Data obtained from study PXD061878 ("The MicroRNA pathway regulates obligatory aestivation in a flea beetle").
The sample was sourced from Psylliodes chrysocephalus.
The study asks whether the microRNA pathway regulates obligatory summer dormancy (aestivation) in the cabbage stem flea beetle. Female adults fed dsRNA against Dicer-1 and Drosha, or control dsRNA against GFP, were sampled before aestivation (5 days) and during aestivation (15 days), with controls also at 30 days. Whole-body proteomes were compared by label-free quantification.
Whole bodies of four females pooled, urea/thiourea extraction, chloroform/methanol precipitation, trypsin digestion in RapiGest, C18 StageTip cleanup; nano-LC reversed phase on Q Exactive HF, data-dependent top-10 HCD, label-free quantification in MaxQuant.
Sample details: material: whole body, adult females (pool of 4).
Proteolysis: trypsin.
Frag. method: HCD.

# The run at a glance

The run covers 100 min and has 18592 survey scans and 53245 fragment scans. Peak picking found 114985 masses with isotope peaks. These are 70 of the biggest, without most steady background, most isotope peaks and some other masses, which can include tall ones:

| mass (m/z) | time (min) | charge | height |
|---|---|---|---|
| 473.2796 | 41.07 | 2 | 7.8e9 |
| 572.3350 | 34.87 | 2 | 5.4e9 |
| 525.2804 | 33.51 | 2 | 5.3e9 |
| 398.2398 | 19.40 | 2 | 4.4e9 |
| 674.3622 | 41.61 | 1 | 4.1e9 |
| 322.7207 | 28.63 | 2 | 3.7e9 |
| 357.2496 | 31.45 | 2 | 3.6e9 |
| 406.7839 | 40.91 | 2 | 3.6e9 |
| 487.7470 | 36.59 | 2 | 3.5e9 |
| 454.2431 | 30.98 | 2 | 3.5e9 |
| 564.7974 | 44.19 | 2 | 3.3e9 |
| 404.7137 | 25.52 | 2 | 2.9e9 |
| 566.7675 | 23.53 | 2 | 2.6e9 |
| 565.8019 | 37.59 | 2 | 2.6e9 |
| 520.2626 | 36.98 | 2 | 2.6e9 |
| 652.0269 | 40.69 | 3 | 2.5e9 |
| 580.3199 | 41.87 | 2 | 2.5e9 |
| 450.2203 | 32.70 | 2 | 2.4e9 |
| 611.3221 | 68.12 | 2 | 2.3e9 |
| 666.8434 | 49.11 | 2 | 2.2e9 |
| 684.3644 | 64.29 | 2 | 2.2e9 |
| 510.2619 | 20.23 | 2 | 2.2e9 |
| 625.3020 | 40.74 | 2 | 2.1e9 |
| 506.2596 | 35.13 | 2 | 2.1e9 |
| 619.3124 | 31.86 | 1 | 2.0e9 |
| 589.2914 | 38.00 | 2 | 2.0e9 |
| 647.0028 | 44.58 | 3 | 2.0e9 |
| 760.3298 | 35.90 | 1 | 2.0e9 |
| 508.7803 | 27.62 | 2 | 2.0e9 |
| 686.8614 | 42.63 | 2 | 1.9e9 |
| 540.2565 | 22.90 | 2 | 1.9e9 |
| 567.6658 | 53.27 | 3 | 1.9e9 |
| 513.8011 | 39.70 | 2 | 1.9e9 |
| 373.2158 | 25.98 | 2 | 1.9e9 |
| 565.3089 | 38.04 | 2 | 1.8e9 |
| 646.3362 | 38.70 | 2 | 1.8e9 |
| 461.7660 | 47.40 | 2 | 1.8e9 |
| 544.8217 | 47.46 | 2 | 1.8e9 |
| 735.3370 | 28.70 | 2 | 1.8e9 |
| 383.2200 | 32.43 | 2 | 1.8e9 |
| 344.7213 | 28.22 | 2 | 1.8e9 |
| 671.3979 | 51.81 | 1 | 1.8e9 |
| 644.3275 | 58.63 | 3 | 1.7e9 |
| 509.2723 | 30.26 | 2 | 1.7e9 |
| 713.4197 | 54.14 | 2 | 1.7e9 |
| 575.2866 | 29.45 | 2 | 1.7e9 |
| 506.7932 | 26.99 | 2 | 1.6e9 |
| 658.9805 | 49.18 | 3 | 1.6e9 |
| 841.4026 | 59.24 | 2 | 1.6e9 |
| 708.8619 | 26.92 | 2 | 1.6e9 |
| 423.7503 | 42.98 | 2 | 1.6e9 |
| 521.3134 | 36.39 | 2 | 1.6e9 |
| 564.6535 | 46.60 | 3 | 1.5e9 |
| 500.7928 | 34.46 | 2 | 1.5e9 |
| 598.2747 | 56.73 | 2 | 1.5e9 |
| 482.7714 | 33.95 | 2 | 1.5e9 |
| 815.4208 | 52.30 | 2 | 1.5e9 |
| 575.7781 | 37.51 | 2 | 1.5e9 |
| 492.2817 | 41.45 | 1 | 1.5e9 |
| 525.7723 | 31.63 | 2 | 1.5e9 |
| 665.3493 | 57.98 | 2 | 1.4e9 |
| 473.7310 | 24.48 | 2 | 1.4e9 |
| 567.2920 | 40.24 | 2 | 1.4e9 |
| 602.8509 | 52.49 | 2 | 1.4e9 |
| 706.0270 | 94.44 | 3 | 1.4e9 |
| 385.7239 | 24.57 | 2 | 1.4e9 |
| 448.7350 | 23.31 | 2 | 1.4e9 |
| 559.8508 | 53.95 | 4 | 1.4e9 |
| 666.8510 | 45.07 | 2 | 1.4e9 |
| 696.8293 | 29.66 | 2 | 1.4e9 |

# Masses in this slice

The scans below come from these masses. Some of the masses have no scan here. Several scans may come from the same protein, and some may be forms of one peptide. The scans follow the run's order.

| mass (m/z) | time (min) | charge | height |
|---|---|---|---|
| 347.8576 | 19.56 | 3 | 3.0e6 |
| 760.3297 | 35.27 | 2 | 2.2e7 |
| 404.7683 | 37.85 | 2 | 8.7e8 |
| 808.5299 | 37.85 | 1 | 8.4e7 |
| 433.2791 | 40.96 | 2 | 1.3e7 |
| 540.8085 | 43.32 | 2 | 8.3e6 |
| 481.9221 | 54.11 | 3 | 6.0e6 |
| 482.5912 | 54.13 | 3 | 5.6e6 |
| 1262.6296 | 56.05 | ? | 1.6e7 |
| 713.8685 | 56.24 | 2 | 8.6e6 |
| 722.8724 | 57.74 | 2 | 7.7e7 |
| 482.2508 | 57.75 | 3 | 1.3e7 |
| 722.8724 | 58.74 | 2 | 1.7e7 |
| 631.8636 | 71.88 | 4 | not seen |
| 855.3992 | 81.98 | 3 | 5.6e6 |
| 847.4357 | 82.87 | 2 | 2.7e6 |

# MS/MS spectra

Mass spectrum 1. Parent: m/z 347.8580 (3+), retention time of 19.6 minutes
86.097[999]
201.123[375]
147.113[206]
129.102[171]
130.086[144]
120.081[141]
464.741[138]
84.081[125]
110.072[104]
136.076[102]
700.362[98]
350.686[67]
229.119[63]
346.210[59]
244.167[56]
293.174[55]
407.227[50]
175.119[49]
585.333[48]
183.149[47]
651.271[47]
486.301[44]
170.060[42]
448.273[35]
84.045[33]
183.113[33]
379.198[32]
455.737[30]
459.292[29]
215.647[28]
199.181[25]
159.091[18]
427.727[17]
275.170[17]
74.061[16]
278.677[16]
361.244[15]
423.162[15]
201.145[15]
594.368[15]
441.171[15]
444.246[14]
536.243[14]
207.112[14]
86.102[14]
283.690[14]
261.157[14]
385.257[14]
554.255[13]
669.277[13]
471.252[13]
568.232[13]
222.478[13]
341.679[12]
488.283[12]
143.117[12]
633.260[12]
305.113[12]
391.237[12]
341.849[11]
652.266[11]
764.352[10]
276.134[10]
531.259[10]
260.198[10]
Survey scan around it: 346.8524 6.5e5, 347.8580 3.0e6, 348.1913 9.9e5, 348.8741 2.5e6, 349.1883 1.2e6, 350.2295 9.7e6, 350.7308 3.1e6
Explained peaks:
147.113 y1 +K
74.061 y1(2+)
260.198 y2 +I
361.244 y3 +T
448.273 y4 +S
585.333 y5 +H
293.174 y5(2+)
700.362 y6 +D
350.686 y6(2+)
407.227 y7(2+) +I
464.741 y8(2+) +D
229.119 b2 +ID
129.102 y1-H2O
130.086 y1-NH3
341.679 y6-H2O(2+)
455.737 y8-H2O(2+)
764.352 b7-H2O
201.123 a2
341.849 prec-H2O(3+)
441.171 internal DHST
84.081 Imm-K-NH3
86.097 Imm-L/I
110.072 Imm-H
Match: IDIDHSTIK
Est. probability: 0.99
Not ruled out: n/a
From: Protein takeout-like (PSYICH_LOCUS11218, A0A9P0CZE0)

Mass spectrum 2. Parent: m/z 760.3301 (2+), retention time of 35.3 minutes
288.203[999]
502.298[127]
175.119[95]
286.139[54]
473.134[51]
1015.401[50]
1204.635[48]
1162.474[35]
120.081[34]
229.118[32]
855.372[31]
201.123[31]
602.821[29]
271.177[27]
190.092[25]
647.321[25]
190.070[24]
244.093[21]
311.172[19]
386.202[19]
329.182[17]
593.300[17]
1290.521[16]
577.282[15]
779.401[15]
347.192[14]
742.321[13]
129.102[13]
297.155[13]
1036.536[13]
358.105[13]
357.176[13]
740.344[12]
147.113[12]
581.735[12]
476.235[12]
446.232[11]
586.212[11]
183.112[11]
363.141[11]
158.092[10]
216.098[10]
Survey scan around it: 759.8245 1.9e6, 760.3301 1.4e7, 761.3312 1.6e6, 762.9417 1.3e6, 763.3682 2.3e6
Explained peaks:
147.113 y1 +K
347.192 y3 +AE
476.235 y4 +E
577.282 y5 +T
740.344 y6 +Y
855.372 y7 +D
1015.401 y8 +C[Carbamidomethyl]
1162.474 y9 +F
581.735 y9(2+)
1290.521 y11 +GA
229.118 b2 +LD
286.139 b3 +G
357.176 b4 +A
129.102 y1-H2O
329.182 y3-H2O
201.123 a2
120.081 Imm-F
Match: LDGAFC[Carbamidomethyl]DYTEAEK via the M+1 peak
Est. probability: 0.99
Not ruled out: n/a
From: Nucleoside phosphorylase domain-containing protein (PSYICH_LOCUS11801, A0A9P0D0Z7)

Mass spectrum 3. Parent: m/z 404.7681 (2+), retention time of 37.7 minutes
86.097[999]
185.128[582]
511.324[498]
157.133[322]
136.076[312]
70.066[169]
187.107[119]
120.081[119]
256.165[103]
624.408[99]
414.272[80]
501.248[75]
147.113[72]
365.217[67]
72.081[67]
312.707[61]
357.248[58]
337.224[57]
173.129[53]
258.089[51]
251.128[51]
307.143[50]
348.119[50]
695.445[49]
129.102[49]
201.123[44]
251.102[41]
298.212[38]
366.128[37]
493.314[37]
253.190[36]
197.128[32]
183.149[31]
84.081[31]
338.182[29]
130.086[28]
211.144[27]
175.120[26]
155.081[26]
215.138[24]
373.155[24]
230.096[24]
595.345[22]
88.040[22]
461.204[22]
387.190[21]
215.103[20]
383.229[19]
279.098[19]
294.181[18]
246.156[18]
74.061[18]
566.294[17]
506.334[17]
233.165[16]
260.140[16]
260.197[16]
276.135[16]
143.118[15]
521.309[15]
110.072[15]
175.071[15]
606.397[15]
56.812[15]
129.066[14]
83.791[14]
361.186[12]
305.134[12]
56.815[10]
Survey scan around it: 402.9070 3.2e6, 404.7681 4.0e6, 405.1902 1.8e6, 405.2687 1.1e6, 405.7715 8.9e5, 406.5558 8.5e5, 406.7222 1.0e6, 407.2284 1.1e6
Explained peaks:
147.113 y1 +K
260.197 y2 +L
357.248 y3 +P
414.272 y4 +G
511.324 y5 +P
256.165 y5(2+)
624.408 y6 +L
312.707 y6(2+)
695.445 y7 +A
185.128 b2 +LA
298.212 b3 +L
129.102 y1-H2O
130.086 y1-NH3
157.133 a2
155.081 internal PG
183.149 internal LP-CO
211.144 internal LP
365.217 internal LPGP
70.066 Imm-P
84.081 Imm-K-NH3
86.097 Imm-L/I
Match: LALPGPLK
Est. probability: 0.99
Not ruled out: n/a
From: Cytochrome b-c1 complex subunit 10 (PSYICH_LOCUS11911, A0A9P0D687)

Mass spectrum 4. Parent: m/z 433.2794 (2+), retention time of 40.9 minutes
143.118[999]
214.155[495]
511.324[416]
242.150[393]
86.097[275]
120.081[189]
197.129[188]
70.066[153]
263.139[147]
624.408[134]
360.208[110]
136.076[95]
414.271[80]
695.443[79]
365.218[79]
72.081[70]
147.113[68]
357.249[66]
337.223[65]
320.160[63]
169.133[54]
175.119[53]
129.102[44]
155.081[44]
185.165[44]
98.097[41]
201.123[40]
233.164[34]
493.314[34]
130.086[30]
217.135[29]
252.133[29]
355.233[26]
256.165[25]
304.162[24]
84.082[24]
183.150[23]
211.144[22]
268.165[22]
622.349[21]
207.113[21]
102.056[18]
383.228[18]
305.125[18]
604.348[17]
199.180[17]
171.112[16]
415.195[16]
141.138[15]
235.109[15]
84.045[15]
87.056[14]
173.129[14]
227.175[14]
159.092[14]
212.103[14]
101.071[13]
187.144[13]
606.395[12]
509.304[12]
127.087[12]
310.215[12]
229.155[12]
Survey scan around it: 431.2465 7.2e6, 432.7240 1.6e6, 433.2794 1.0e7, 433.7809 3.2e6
Against scan 3, this peptide measures about 57.02 Da heavier. The peaks in common include scan 3's y1, y3, y4, y5, y5(2+), y6 and y7. Shifted by that mass: scan 3's b2 to 242.150, b3 to 355.233.
Explained peaks:
147.113 y1 +K
357.249 y3 +PL
414.271 y4 +G
511.324 y5 +P
256.165 y5(2+)
624.408 y6 +L
695.443 y7 +A
171.112 b1 +[Carbamidomethyl]-L
242.150 b2 +A
355.233 b3 +L
509.304 b5 +PG
129.102 y1-H2O
130.086 y1-NH3
337.223 b3-H2O
143.118 a1
214.155 a2
127.087 internal PG-CO
155.081 internal PG
183.150 internal LP-CO
211.144 internal LP
252.133 internal PGP
268.165 internal LPG
365.218 internal LPGP
70.066 Imm-P
84.082 Imm-K-NH3
86.097 Imm-L/I
Match: [Carbamidomethyl]-LALPGPLK
Est. probability: 0.85
Not ruled out: another sequence or form (prob. 0.15)
From: Cytochrome b-c1 complex subunit 10 (PSYICH_LOCUS11911, A0A9P0D687)

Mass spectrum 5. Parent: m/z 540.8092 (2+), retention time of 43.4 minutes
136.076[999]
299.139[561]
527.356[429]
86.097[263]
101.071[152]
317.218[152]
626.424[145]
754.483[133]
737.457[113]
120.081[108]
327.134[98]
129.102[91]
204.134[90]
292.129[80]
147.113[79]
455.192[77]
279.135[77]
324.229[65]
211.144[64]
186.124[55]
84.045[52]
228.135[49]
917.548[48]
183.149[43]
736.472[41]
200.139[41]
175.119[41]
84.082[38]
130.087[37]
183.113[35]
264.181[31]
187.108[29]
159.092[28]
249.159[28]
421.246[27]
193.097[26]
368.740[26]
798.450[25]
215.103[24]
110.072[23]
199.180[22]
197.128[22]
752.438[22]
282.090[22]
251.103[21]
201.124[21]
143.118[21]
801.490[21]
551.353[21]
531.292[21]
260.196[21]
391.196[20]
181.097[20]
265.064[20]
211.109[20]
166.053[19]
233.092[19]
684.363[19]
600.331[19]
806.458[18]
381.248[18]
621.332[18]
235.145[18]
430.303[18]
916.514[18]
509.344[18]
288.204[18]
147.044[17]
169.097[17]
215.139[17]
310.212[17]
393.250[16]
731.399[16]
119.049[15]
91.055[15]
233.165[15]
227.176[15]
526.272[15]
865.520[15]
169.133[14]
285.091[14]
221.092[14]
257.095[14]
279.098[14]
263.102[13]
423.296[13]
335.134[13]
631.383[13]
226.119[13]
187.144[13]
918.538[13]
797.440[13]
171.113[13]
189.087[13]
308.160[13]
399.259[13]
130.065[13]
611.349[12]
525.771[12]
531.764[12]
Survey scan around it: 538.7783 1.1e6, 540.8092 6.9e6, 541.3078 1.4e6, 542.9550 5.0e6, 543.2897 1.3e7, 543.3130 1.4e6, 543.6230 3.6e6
Explained peaks:
147.113 y1 +K
204.134 y2 +G
317.218 y3 +L
430.303 y4 +I
527.356 y5 +P
264.181 y5(2+)
626.424 y6 +V
754.483 y7 +Q
917.548 y8 +Y
327.134 b2 +YY
455.192 b3 +Q
129.102 y1-H2O
130.087 y1-NH3
186.124 y2-H2O
187.108 y2-NH3
737.457 y7-NH3
299.139 a2
143.118 internal LG-CO
169.133 internal VP-CO
171.113 internal LG
183.149 internal PI-CO
197.128 internal VP
199.180 internal IL-CO
200.139 internal QV-CO
211.144 internal PI
227.176 internal IL
228.135 internal QV
292.129 internal YQ
310.212 internal VPI
324.229 internal PIL
381.248 internal PILG
391.196 internal YQV
423.296 internal VPIL
84.045 Imm-Q-NH3
84.082 Imm-K-NH3
86.097 Imm-L/I
101.071 Imm-Q
136.076 Imm-Y
Match: YYQVPILGK
Est. probability: 0.99
Not ruled out: n/a
From: Nucleoside phosphorylase domain-containing protein (PSYICH_LOCUS11801, A0A9P0D0Z7)

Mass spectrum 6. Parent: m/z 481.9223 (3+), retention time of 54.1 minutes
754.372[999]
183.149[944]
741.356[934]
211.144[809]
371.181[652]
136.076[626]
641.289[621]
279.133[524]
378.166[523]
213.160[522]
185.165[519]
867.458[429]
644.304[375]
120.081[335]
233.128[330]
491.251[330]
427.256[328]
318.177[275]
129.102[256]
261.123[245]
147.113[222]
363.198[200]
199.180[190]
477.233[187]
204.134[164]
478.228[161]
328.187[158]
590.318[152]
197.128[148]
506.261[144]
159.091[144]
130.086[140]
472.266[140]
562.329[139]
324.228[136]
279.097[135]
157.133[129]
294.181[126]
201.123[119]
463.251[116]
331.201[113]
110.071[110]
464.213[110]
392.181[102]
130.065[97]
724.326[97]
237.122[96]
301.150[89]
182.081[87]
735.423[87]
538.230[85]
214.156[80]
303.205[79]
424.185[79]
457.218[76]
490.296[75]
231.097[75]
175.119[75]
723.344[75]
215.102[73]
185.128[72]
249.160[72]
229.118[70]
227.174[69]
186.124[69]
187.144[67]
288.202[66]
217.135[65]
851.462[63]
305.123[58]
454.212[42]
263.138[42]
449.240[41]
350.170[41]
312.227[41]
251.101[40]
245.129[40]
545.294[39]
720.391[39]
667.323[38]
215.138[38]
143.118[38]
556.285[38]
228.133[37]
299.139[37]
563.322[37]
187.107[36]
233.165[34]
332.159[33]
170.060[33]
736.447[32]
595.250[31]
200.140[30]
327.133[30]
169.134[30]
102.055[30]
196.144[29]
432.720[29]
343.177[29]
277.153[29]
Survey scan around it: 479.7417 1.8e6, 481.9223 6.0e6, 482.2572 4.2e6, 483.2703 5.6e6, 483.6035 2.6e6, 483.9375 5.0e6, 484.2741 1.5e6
Explained peaks:
147.113 y1 +K
204.134 y2 +G
318.177 y3 +N
644.304 y5 +YY
741.356 y6 +P
371.181 y6(2+)
213.160 b2 +VI
312.227 b3 +V
427.256 b4 +D
590.318 b5 +Y
129.102 y1-H2O
130.086 y1-NH3
186.124 y2-H2O
187.107 y2-NH3
301.150 y3-NH3
464.213 y4-NH3
724.326 y6-NH3
185.165 a2
328.187 internal IVD
378.166 internal VDY
392.181 internal DYI
424.185 internal PYY
491.251 internal IVDY
538.230 internal PYYN
595.250 internal PYYNG
136.076 Imm-Y
Match: VIVDYIPYYNGK
Est. probability: 0.99
Not ruled out: n/a
From: Cytochrome b-c1 complex subunit 10 (PSYICH_LOCUS11911, A0A9P0D687)

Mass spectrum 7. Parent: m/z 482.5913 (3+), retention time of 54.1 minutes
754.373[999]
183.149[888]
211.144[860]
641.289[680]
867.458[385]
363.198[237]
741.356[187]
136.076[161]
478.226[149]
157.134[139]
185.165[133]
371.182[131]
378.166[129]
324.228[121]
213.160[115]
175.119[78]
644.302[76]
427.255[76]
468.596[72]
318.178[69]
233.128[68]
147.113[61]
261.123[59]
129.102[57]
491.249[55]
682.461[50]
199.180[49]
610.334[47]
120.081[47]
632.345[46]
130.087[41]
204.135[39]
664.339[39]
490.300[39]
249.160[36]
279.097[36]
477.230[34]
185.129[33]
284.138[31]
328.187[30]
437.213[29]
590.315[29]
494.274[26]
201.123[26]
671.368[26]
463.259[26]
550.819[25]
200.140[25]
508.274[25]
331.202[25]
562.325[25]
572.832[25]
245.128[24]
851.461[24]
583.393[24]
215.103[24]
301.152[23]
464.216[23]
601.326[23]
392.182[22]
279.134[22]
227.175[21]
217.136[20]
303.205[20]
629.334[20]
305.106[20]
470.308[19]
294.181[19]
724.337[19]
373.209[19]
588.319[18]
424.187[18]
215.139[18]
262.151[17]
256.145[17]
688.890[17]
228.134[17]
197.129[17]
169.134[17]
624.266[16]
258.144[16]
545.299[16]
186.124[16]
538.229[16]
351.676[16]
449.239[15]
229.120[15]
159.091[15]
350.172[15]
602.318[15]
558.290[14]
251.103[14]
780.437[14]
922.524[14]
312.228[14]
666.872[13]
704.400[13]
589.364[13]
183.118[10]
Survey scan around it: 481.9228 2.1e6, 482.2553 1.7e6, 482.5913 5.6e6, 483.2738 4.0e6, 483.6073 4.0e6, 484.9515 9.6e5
Explained peaks:
147.113 y1 +K
204.135 y2 +G
318.178 y3 +N
644.302 y5 +YY
741.356 y6 +P
371.182 y6(2+)
213.160 b2 +VI
312.228 b3 +V
427.255 b4 +D
590.315 b5 +Y
129.102 y1-H2O
130.087 y1-NH3
186.124 y2-H2O
301.152 y3-NH3
464.216 y4-NH3
185.165 a2
562.325 a5
136.076 Imm-Y
Match: VIVDYIPYYNGK via the M+2 peak
Est. probability: 0.99
Not ruled out: n/a
From: Cytochrome b-c1 complex subunit 10 (PSYICH_LOCUS11911, A0A9P0D687)

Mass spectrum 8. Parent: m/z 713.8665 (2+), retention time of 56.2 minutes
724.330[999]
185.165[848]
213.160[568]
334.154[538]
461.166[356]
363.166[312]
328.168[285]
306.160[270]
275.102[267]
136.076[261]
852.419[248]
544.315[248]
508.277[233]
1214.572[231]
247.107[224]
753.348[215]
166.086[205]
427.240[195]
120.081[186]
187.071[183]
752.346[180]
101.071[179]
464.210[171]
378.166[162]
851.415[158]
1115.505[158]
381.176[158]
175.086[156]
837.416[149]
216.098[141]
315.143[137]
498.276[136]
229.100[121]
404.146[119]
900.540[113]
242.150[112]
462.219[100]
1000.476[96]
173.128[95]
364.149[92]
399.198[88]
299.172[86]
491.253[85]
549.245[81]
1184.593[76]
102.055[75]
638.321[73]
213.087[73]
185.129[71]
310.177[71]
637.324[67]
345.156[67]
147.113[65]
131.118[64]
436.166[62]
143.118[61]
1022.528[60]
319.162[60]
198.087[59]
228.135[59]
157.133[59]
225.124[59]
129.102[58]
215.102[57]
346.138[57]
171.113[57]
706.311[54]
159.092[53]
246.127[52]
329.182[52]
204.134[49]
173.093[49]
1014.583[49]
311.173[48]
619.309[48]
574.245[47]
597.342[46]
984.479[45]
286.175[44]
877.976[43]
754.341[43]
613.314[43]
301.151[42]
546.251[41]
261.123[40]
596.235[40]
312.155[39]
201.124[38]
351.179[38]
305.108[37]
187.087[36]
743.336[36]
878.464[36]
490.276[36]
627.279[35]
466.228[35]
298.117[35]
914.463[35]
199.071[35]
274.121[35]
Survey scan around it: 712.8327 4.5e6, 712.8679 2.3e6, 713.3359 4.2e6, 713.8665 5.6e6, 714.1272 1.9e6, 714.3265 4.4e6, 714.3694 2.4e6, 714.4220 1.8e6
Against scan 6, this peptide measures about 17.03 Da lighter. The peaks in common include that scan's b2, y1 and y2. Moved by the same mass: that scan's y3 to 301.151, y5 to 627.279, y6 to 724.330.
Explained peaks:
147.113 y1 +K
204.134 y2 +G
301.151 y3 +N[Ammonia-loss]
464.210 y4 +Y
627.279 y5 +Y
724.330 y6 +P
837.416 y7 +I
1000.476 y8 +Y
1115.505 y9 +D
1214.572 y10 +V
213.160 b2 +VI
129.102 y1-H2O
549.245 y9-H2O(2+)
185.165 a2
378.166 internal VDY
491.253 internal IVDY
136.076 Imm-Y
Match: VIVDYIPYYN[Ammonia-loss]GK
Est. probability: 0.75
Not ruled out: another sequence or form (prob. 0.25)
From: Cytochrome b-c1 complex subunit 10 (PSYICH_LOCUS11911, A0A9P0D687), if the peptide is right

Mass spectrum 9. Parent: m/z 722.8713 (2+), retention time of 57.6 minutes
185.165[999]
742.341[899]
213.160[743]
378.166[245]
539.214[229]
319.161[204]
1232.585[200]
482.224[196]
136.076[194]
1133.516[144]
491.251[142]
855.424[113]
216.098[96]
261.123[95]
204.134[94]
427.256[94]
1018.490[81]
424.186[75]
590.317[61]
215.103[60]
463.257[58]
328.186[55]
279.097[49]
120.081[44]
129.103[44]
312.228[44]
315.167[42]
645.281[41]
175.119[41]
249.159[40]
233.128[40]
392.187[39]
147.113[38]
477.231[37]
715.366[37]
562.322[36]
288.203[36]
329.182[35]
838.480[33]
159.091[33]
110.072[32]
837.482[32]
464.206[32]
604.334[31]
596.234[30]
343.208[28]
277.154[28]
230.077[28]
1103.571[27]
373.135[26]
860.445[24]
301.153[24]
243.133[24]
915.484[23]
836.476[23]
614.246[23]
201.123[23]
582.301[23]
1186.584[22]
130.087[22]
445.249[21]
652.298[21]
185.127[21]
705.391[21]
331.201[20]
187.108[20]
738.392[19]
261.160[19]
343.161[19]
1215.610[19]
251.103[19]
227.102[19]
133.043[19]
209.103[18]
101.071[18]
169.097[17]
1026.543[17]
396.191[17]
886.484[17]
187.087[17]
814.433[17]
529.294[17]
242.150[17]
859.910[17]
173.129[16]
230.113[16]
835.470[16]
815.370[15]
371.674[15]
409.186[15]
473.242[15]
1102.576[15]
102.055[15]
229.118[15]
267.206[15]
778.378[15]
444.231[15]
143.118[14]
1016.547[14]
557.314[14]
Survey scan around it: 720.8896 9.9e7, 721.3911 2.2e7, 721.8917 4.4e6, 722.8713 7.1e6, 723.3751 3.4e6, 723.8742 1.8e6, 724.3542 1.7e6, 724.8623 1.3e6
Against scan 6, this peptide measures about 0.98 Da heavier. Recurring here: that scan's b2, b3, b4, b5, y1 and y2. Shifted by that mass, divided by the ion's charge: scan 6's y3 to 319.161, y6 to 742.341, y6(2+) to 371.674.
Explained peaks:
147.113 y1 +K
204.134 y2 +G
319.161 y3 +N[Deamidated]
482.224 y4 +Y
742.341 y6 +PY
371.674 y6(2+)
855.424 y7 +I
1018.490 y8 +Y
1133.516 y9 +D
1232.585 y10 +V
213.160 b2 +VI
312.228 b3 +V
427.256 b4 +D
590.317 b5 +Y
129.103 y1-H2O
130.087 y1-NH3
187.108 y2-NH3
301.153 y3-H2O
185.165 a2
562.322 a5
215.103 internal VD
233.128 internal PY-CO
249.159 internal YI-CO
251.103 internal DY-CO
261.123 internal PY
277.154 internal YI
279.097 internal DY
328.186 internal IVD
378.166 internal VDY
424.186 internal PYY
491.251 internal IVDY
539.214 internal PYYN[Deamidated]
596.234 internal PYYN[Deamidated]G
136.076 Imm-Y
Match: VIVDYIPYYN[Deamidated]GK
Est. probability: 0.99
Not ruled out: n/a
From: Cytochrome b-c1 complex subunit 10 (PSYICH_LOCUS11911, A0A9P0D687)

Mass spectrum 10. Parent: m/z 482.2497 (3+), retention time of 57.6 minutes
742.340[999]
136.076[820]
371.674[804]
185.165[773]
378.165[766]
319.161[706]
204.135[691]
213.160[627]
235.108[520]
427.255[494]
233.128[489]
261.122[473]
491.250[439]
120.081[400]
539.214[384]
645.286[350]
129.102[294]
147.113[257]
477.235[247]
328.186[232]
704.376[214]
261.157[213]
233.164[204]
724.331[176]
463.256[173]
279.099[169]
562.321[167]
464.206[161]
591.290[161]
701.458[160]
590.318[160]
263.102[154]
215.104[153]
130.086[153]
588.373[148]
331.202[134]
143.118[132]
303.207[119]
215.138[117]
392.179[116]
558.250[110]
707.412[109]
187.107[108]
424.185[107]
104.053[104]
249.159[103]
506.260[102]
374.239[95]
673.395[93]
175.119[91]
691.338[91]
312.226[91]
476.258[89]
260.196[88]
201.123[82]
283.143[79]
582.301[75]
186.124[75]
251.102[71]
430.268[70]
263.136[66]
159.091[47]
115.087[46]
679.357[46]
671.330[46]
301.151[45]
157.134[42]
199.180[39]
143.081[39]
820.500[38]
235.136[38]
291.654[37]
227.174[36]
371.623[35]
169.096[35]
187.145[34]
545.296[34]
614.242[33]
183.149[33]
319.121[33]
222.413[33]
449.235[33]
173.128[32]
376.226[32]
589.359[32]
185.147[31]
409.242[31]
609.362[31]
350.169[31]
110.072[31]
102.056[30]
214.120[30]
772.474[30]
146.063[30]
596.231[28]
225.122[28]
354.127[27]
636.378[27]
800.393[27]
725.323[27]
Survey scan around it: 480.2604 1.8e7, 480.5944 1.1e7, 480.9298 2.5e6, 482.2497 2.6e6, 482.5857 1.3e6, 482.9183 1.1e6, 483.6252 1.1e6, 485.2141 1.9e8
Same neutral mass as scan 9, in a different charge state and at about the same time. Recurring here: scan 9's b3, b4, b5, y1, y2, y3, y6 and y6(2+).
Explained peaks:
147.113 y1 +K
204.135 y2 +G
319.161 y3 +N[Deamidated]
645.286 y5 +YY
742.340 y6 +P
371.674 y6(2+)
213.160 b2 +VI
312.226 b3 +V
427.255 b4 +D
590.318 b5 +Y
129.102 y1-H2O
130.086 y1-NH3
186.124 y2-H2O
187.107 y2-NH3
301.151 y3-H2O
558.250 y9-H2O(2+)
409.242 b4-H2O
185.165 a2
562.321 a5
215.104 internal VD
233.128 internal PY-CO
251.102 internal DY-CO
261.122 internal PY
279.099 internal DY
328.186 internal IVD
378.165 internal VDY
392.179 internal DYI
424.185 internal PYY
491.250 internal IVDY
539.214 internal PYYN[Deamidated]
596.231 internal PYYN[Deamidated]G
136.076 Imm-Y
Match: VIVDYIPYYN[Deamidated]GK
Est. probability: 0.99
Not ruled out: n/a
From: Cytochrome b-c1 complex subunit 10 (PSYICH_LOCUS11911, A0A9P0D687)

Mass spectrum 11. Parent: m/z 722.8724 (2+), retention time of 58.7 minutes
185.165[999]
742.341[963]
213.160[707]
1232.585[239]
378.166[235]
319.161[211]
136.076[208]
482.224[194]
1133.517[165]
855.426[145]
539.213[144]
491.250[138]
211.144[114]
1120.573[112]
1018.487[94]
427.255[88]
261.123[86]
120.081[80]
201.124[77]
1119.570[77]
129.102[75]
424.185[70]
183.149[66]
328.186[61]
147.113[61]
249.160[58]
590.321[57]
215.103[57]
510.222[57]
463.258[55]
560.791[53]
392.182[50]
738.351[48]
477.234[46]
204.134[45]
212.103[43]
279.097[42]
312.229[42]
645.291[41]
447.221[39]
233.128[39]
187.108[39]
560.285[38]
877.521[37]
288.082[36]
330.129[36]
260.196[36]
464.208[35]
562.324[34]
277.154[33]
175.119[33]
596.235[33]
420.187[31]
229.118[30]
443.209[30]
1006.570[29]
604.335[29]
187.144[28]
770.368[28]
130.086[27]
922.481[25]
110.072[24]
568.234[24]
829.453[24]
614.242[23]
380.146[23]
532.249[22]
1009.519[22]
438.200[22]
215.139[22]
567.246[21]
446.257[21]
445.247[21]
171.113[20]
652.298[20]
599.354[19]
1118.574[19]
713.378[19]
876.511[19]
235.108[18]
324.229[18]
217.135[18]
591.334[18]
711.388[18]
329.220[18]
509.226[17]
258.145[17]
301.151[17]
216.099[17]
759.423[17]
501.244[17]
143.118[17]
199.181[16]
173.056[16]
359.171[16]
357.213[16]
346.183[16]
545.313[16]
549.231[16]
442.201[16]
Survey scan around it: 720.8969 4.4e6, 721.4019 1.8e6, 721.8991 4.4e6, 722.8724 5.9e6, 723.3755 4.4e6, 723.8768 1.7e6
The same precursor as scan 9. The peaks in common include that scan's y2, y3, y4, y6, y7, y8, y9 and y10.
Explained peaks:
147.113 y1 +K
204.134 y2 +G
319.161 y3 +N[Deamidated]
482.224 y4 +Y
645.291 y5 +Y
742.341 y6 +P
855.426 y7 +I
1018.487 y8 +Y
1133.517 y9 +D
1232.585 y10 +V
213.160 b2 +VI
312.229 b3 +V
427.255 b4 +D
590.321 b5 +Y
129.102 y1-H2O
130.086 y1-NH3
187.108 y2-NH3
301.151 y3-H2O
185.165 a2
562.324 a5
173.056 internal N[Deamidated]G
183.149 internal IP-CO
211.144 internal IP
215.103 internal VD
233.128 internal PY-CO
249.160 internal YI-CO
261.123 internal PY
277.154 internal YI
279.097 internal DY
328.186 internal IVD
378.166 internal VDY
392.182 internal DYI
424.185 internal PYY
491.250 internal IVDY
539.213 internal PYYN[Deamidated]
596.235 internal PYYN[Deamidated]G
136.076 Imm-Y
Match: VIVDYIPYYN[Deamidated]GK
Est. probability: 0.99
Not ruled out: n/a
From: Cytochrome b-c1 complex subunit 10 (PSYICH_LOCUS11911, A0A9P0D687)

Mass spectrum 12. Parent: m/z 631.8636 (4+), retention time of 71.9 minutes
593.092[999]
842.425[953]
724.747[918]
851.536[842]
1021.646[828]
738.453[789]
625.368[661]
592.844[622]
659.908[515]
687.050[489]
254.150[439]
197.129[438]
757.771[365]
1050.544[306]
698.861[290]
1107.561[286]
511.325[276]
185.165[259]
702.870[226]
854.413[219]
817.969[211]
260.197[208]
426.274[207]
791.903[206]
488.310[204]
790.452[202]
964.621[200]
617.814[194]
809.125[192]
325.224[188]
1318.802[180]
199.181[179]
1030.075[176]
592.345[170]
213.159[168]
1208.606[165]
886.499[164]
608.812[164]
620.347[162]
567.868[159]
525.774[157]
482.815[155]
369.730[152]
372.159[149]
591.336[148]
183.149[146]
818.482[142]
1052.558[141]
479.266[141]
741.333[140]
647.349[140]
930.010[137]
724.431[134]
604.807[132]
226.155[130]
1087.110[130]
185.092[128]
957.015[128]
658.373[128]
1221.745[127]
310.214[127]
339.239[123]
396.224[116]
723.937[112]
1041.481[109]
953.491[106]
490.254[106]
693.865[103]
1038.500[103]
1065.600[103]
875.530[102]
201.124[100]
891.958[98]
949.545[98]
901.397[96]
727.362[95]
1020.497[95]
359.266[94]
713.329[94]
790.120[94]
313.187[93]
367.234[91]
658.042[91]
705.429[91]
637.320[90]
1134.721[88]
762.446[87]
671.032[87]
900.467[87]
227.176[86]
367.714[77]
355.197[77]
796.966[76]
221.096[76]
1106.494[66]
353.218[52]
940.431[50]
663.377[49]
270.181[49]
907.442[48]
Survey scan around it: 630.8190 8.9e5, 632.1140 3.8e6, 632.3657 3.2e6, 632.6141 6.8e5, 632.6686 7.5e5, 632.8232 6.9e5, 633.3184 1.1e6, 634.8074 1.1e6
Explained peaks:
260.197 y2 +IK
359.266 y3 +V
488.310 y4 +E
625.368 y5 +H
313.187 y5(2+)
738.453 y6 +L
369.730 y6(2+)
851.536 y7 +L
426.274 y7(2+)
964.621 y8 +I
482.815 y8(2+)
1021.646 y9 +G
511.325 y9(2+)
1134.721 y10 +I
567.868 y10(2+)
1221.745 y11 +S
1318.802 y12 +P
659.908 y12(2+)
723.937 y14(2+) +GA
817.969 y16(2+) +GM
886.499 y17(2+) +H
591.336 y17(3+)
930.010 y18(2+) +S
620.347 y18(3+)
658.042 y19(3+) +I
1030.075 y20(2+) +S
687.050 y20(3+)
724.747 y21(3+) +L
757.771 y22(3+) +V
790.120 y23(3+) +P
592.844 y23(4+)
809.125 y24(3+) +G
254.150 b3 +VGP
353.218 b4 +V
226.155 a3
325.224 a4
185.092 internal PS
185.165 internal VL-CO
197.129 internal PV
199.181 internal IL-CO
201.124 internal LS
213.159 internal VL
227.176 internal IL
310.214 internal PVL
355.197 internal PSIG
367.234 internal GPVL
593.092 y23(4+) 13C
658.373 y19(3+) 13C
790.452 y23(3+) 13C
Match: VGPVLSISHGMGAPSIGILLHEVIK
Est. probability: 0.99
Not ruled out: n/a
From: Nucleoside phosphorylase domain-containing protein (PSYICH_LOCUS11801, A0A9P0D0Z7)

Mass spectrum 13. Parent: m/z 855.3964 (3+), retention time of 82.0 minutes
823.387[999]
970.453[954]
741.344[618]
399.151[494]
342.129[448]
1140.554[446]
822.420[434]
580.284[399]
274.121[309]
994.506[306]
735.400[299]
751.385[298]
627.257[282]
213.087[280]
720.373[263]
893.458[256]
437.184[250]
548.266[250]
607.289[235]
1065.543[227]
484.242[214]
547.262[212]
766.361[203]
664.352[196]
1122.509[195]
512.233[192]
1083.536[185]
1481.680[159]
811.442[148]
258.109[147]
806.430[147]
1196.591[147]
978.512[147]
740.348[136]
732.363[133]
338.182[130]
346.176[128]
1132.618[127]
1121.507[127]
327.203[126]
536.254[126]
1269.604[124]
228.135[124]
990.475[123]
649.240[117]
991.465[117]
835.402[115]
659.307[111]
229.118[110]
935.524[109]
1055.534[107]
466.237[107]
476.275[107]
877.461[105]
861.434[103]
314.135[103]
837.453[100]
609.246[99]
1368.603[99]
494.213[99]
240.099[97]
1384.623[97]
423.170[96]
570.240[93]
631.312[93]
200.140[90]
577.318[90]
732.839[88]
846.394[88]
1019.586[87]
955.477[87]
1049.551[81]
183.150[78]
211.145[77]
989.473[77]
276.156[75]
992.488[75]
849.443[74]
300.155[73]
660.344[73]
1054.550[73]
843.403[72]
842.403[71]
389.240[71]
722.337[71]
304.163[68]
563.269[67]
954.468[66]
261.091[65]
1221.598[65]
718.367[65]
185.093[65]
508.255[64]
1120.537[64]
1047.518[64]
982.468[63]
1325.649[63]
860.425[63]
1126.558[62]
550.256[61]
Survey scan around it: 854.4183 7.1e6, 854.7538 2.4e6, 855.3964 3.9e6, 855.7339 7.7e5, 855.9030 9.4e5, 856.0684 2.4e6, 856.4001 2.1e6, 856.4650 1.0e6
Explained peaks: no ion series assigned
Match: no confident match

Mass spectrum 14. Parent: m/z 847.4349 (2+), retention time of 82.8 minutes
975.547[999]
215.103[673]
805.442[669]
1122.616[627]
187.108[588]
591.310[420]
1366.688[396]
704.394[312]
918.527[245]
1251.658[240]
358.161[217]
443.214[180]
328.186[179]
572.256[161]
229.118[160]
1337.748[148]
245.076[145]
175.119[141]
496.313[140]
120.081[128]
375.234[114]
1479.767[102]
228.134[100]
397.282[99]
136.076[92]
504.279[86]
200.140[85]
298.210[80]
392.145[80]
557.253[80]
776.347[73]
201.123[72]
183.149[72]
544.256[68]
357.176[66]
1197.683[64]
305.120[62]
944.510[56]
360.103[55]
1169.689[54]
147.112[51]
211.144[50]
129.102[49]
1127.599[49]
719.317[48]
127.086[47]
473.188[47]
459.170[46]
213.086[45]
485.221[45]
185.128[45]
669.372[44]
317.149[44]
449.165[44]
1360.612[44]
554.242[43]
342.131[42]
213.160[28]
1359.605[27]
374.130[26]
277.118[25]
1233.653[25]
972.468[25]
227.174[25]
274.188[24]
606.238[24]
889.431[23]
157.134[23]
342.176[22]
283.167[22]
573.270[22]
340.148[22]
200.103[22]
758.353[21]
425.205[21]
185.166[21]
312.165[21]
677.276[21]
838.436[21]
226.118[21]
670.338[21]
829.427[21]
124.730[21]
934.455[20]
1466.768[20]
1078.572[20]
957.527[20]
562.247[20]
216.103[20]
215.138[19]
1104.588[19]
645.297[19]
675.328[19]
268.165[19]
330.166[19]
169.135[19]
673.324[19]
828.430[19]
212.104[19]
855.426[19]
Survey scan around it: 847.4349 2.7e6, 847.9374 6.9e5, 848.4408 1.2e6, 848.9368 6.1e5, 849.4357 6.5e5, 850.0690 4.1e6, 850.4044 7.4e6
Explained peaks:
175.119 y1 +R
274.188 y2 +V
375.234 y3 +T
504.279 y4 +E
591.310 y5 +S
704.394 y6 +I
805.442 y7 +T
918.527 y8 +L
975.547 y9 +G
1122.616 y10 +F
1251.658 y11 +E
1366.688 y12 +D
1479.767 y13 +L
215.103 b2 +DV
328.186 b3 +L
443.214 b4 +D
572.256 b5 +E
776.347 b7 +FG
889.431 b8 +L
1233.653 y11-H2O
675.328 y12-NH3(2+)
425.205 b4-H2O
554.242 b5-H2O
972.468 b9-H2O
187.108 a2
838.436 prec-H2O(2+)
185.166 internal VL-CO
201.123 internal IS
213.160 internal VL
215.138 internal LT
229.118 internal LD
245.076 internal DE
277.118 internal EF
330.166 internal ISE
340.148 internal LDE-H2O
358.161 internal LDE
392.145 internal DEF
449.165 internal DEFG
120.081 Imm-F
Match: DVLDEFGLTISETVR
Est. probability: 0.99
Not ruled out: n/a
From: Protein takeout-like (PSYICH_LOCUS11218, A0A9P0CZE0)

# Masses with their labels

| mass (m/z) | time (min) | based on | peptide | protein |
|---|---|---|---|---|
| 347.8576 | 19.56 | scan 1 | IDIDHSTIK | Protein takeout-like (A0A9P0CZE0) |
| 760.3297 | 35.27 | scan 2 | LDGAFC[Carbamidomethyl]DYTEAEK via the M+1 peak | Nucleoside phosphorylase domain-containing protein (A0A9P0D0Z7) |
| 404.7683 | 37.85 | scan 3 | LALPGPLK | Cytochrome b-c1 complex subunit 10 (A0A9P0D687) |
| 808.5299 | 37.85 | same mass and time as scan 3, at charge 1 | LALPGPLK | Cytochrome b-c1 complex subunit 10 (A0A9P0D687) |
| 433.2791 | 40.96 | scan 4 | [Carbamidomethyl]-LALPGPLK | Cytochrome b-c1 complex subunit 10 (A0A9P0D687) |
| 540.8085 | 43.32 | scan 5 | YYQVPILGK | Nucleoside phosphorylase domain-containing protein (A0A9P0D0Z7) |
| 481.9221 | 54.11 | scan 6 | VIVDYIPYYNGK | Cytochrome b-c1 complex subunit 10 (A0A9P0D687) |
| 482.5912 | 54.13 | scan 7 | VIVDYIPYYNGK via the M+2 peak | Cytochrome b-c1 complex subunit 10 (A0A9P0D687) |
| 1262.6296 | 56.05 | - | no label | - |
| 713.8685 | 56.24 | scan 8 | VIVDYIPYYN[Ammonia-loss]GK (uncertain) | Cytochrome b-c1 complex subunit 10 (A0A9P0D687), if the peptide is right |
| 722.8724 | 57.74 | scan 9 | VIVDYIPYYN[Deamidated]GK | Cytochrome b-c1 complex subunit 10 (A0A9P0D687) |
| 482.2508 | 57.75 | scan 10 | VIVDYIPYYN[Deamidated]GK | Cytochrome b-c1 complex subunit 10 (A0A9P0D687) |
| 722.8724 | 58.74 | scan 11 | VIVDYIPYYN[Deamidated]GK | Cytochrome b-c1 complex subunit 10 (A0A9P0D687) |
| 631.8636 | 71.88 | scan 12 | VGPVLSISHGMGAPSIGILLHEVIK | Nucleoside phosphorylase domain-containing protein (A0A9P0D0Z7) |
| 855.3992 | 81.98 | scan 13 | no label | - |
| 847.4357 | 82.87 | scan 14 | DVLDEFGLTISETVR | Protein takeout-like (A0A9P0CZE0) |

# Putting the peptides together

- Scans 1 and 14: 2 peptides of Protein takeout-like (PSYICH_LOCUS11218, A0A9P0CZE0). These scans cover residues 119-127 and 227-241 of its 263 residues.
- Scans 2, 5 and 12: 3 peptides of Nucleoside phosphorylase domain-containing protein (PSYICH_LOCUS11801, A0A9P0D0Z7). These scans cover residues 122-146, 188-196 and 242-254 of its 362 residues.
- Scans 3, 4, 6, 7, 9, 10 and 11: 2 peptides of Cytochrome b-c1 complex subunit 10 (PSYICH_LOCUS11911, A0A9P0D687). These scans cover residues 10-17 and 53-64 of its 68 residues. Scan 8 may belong here too.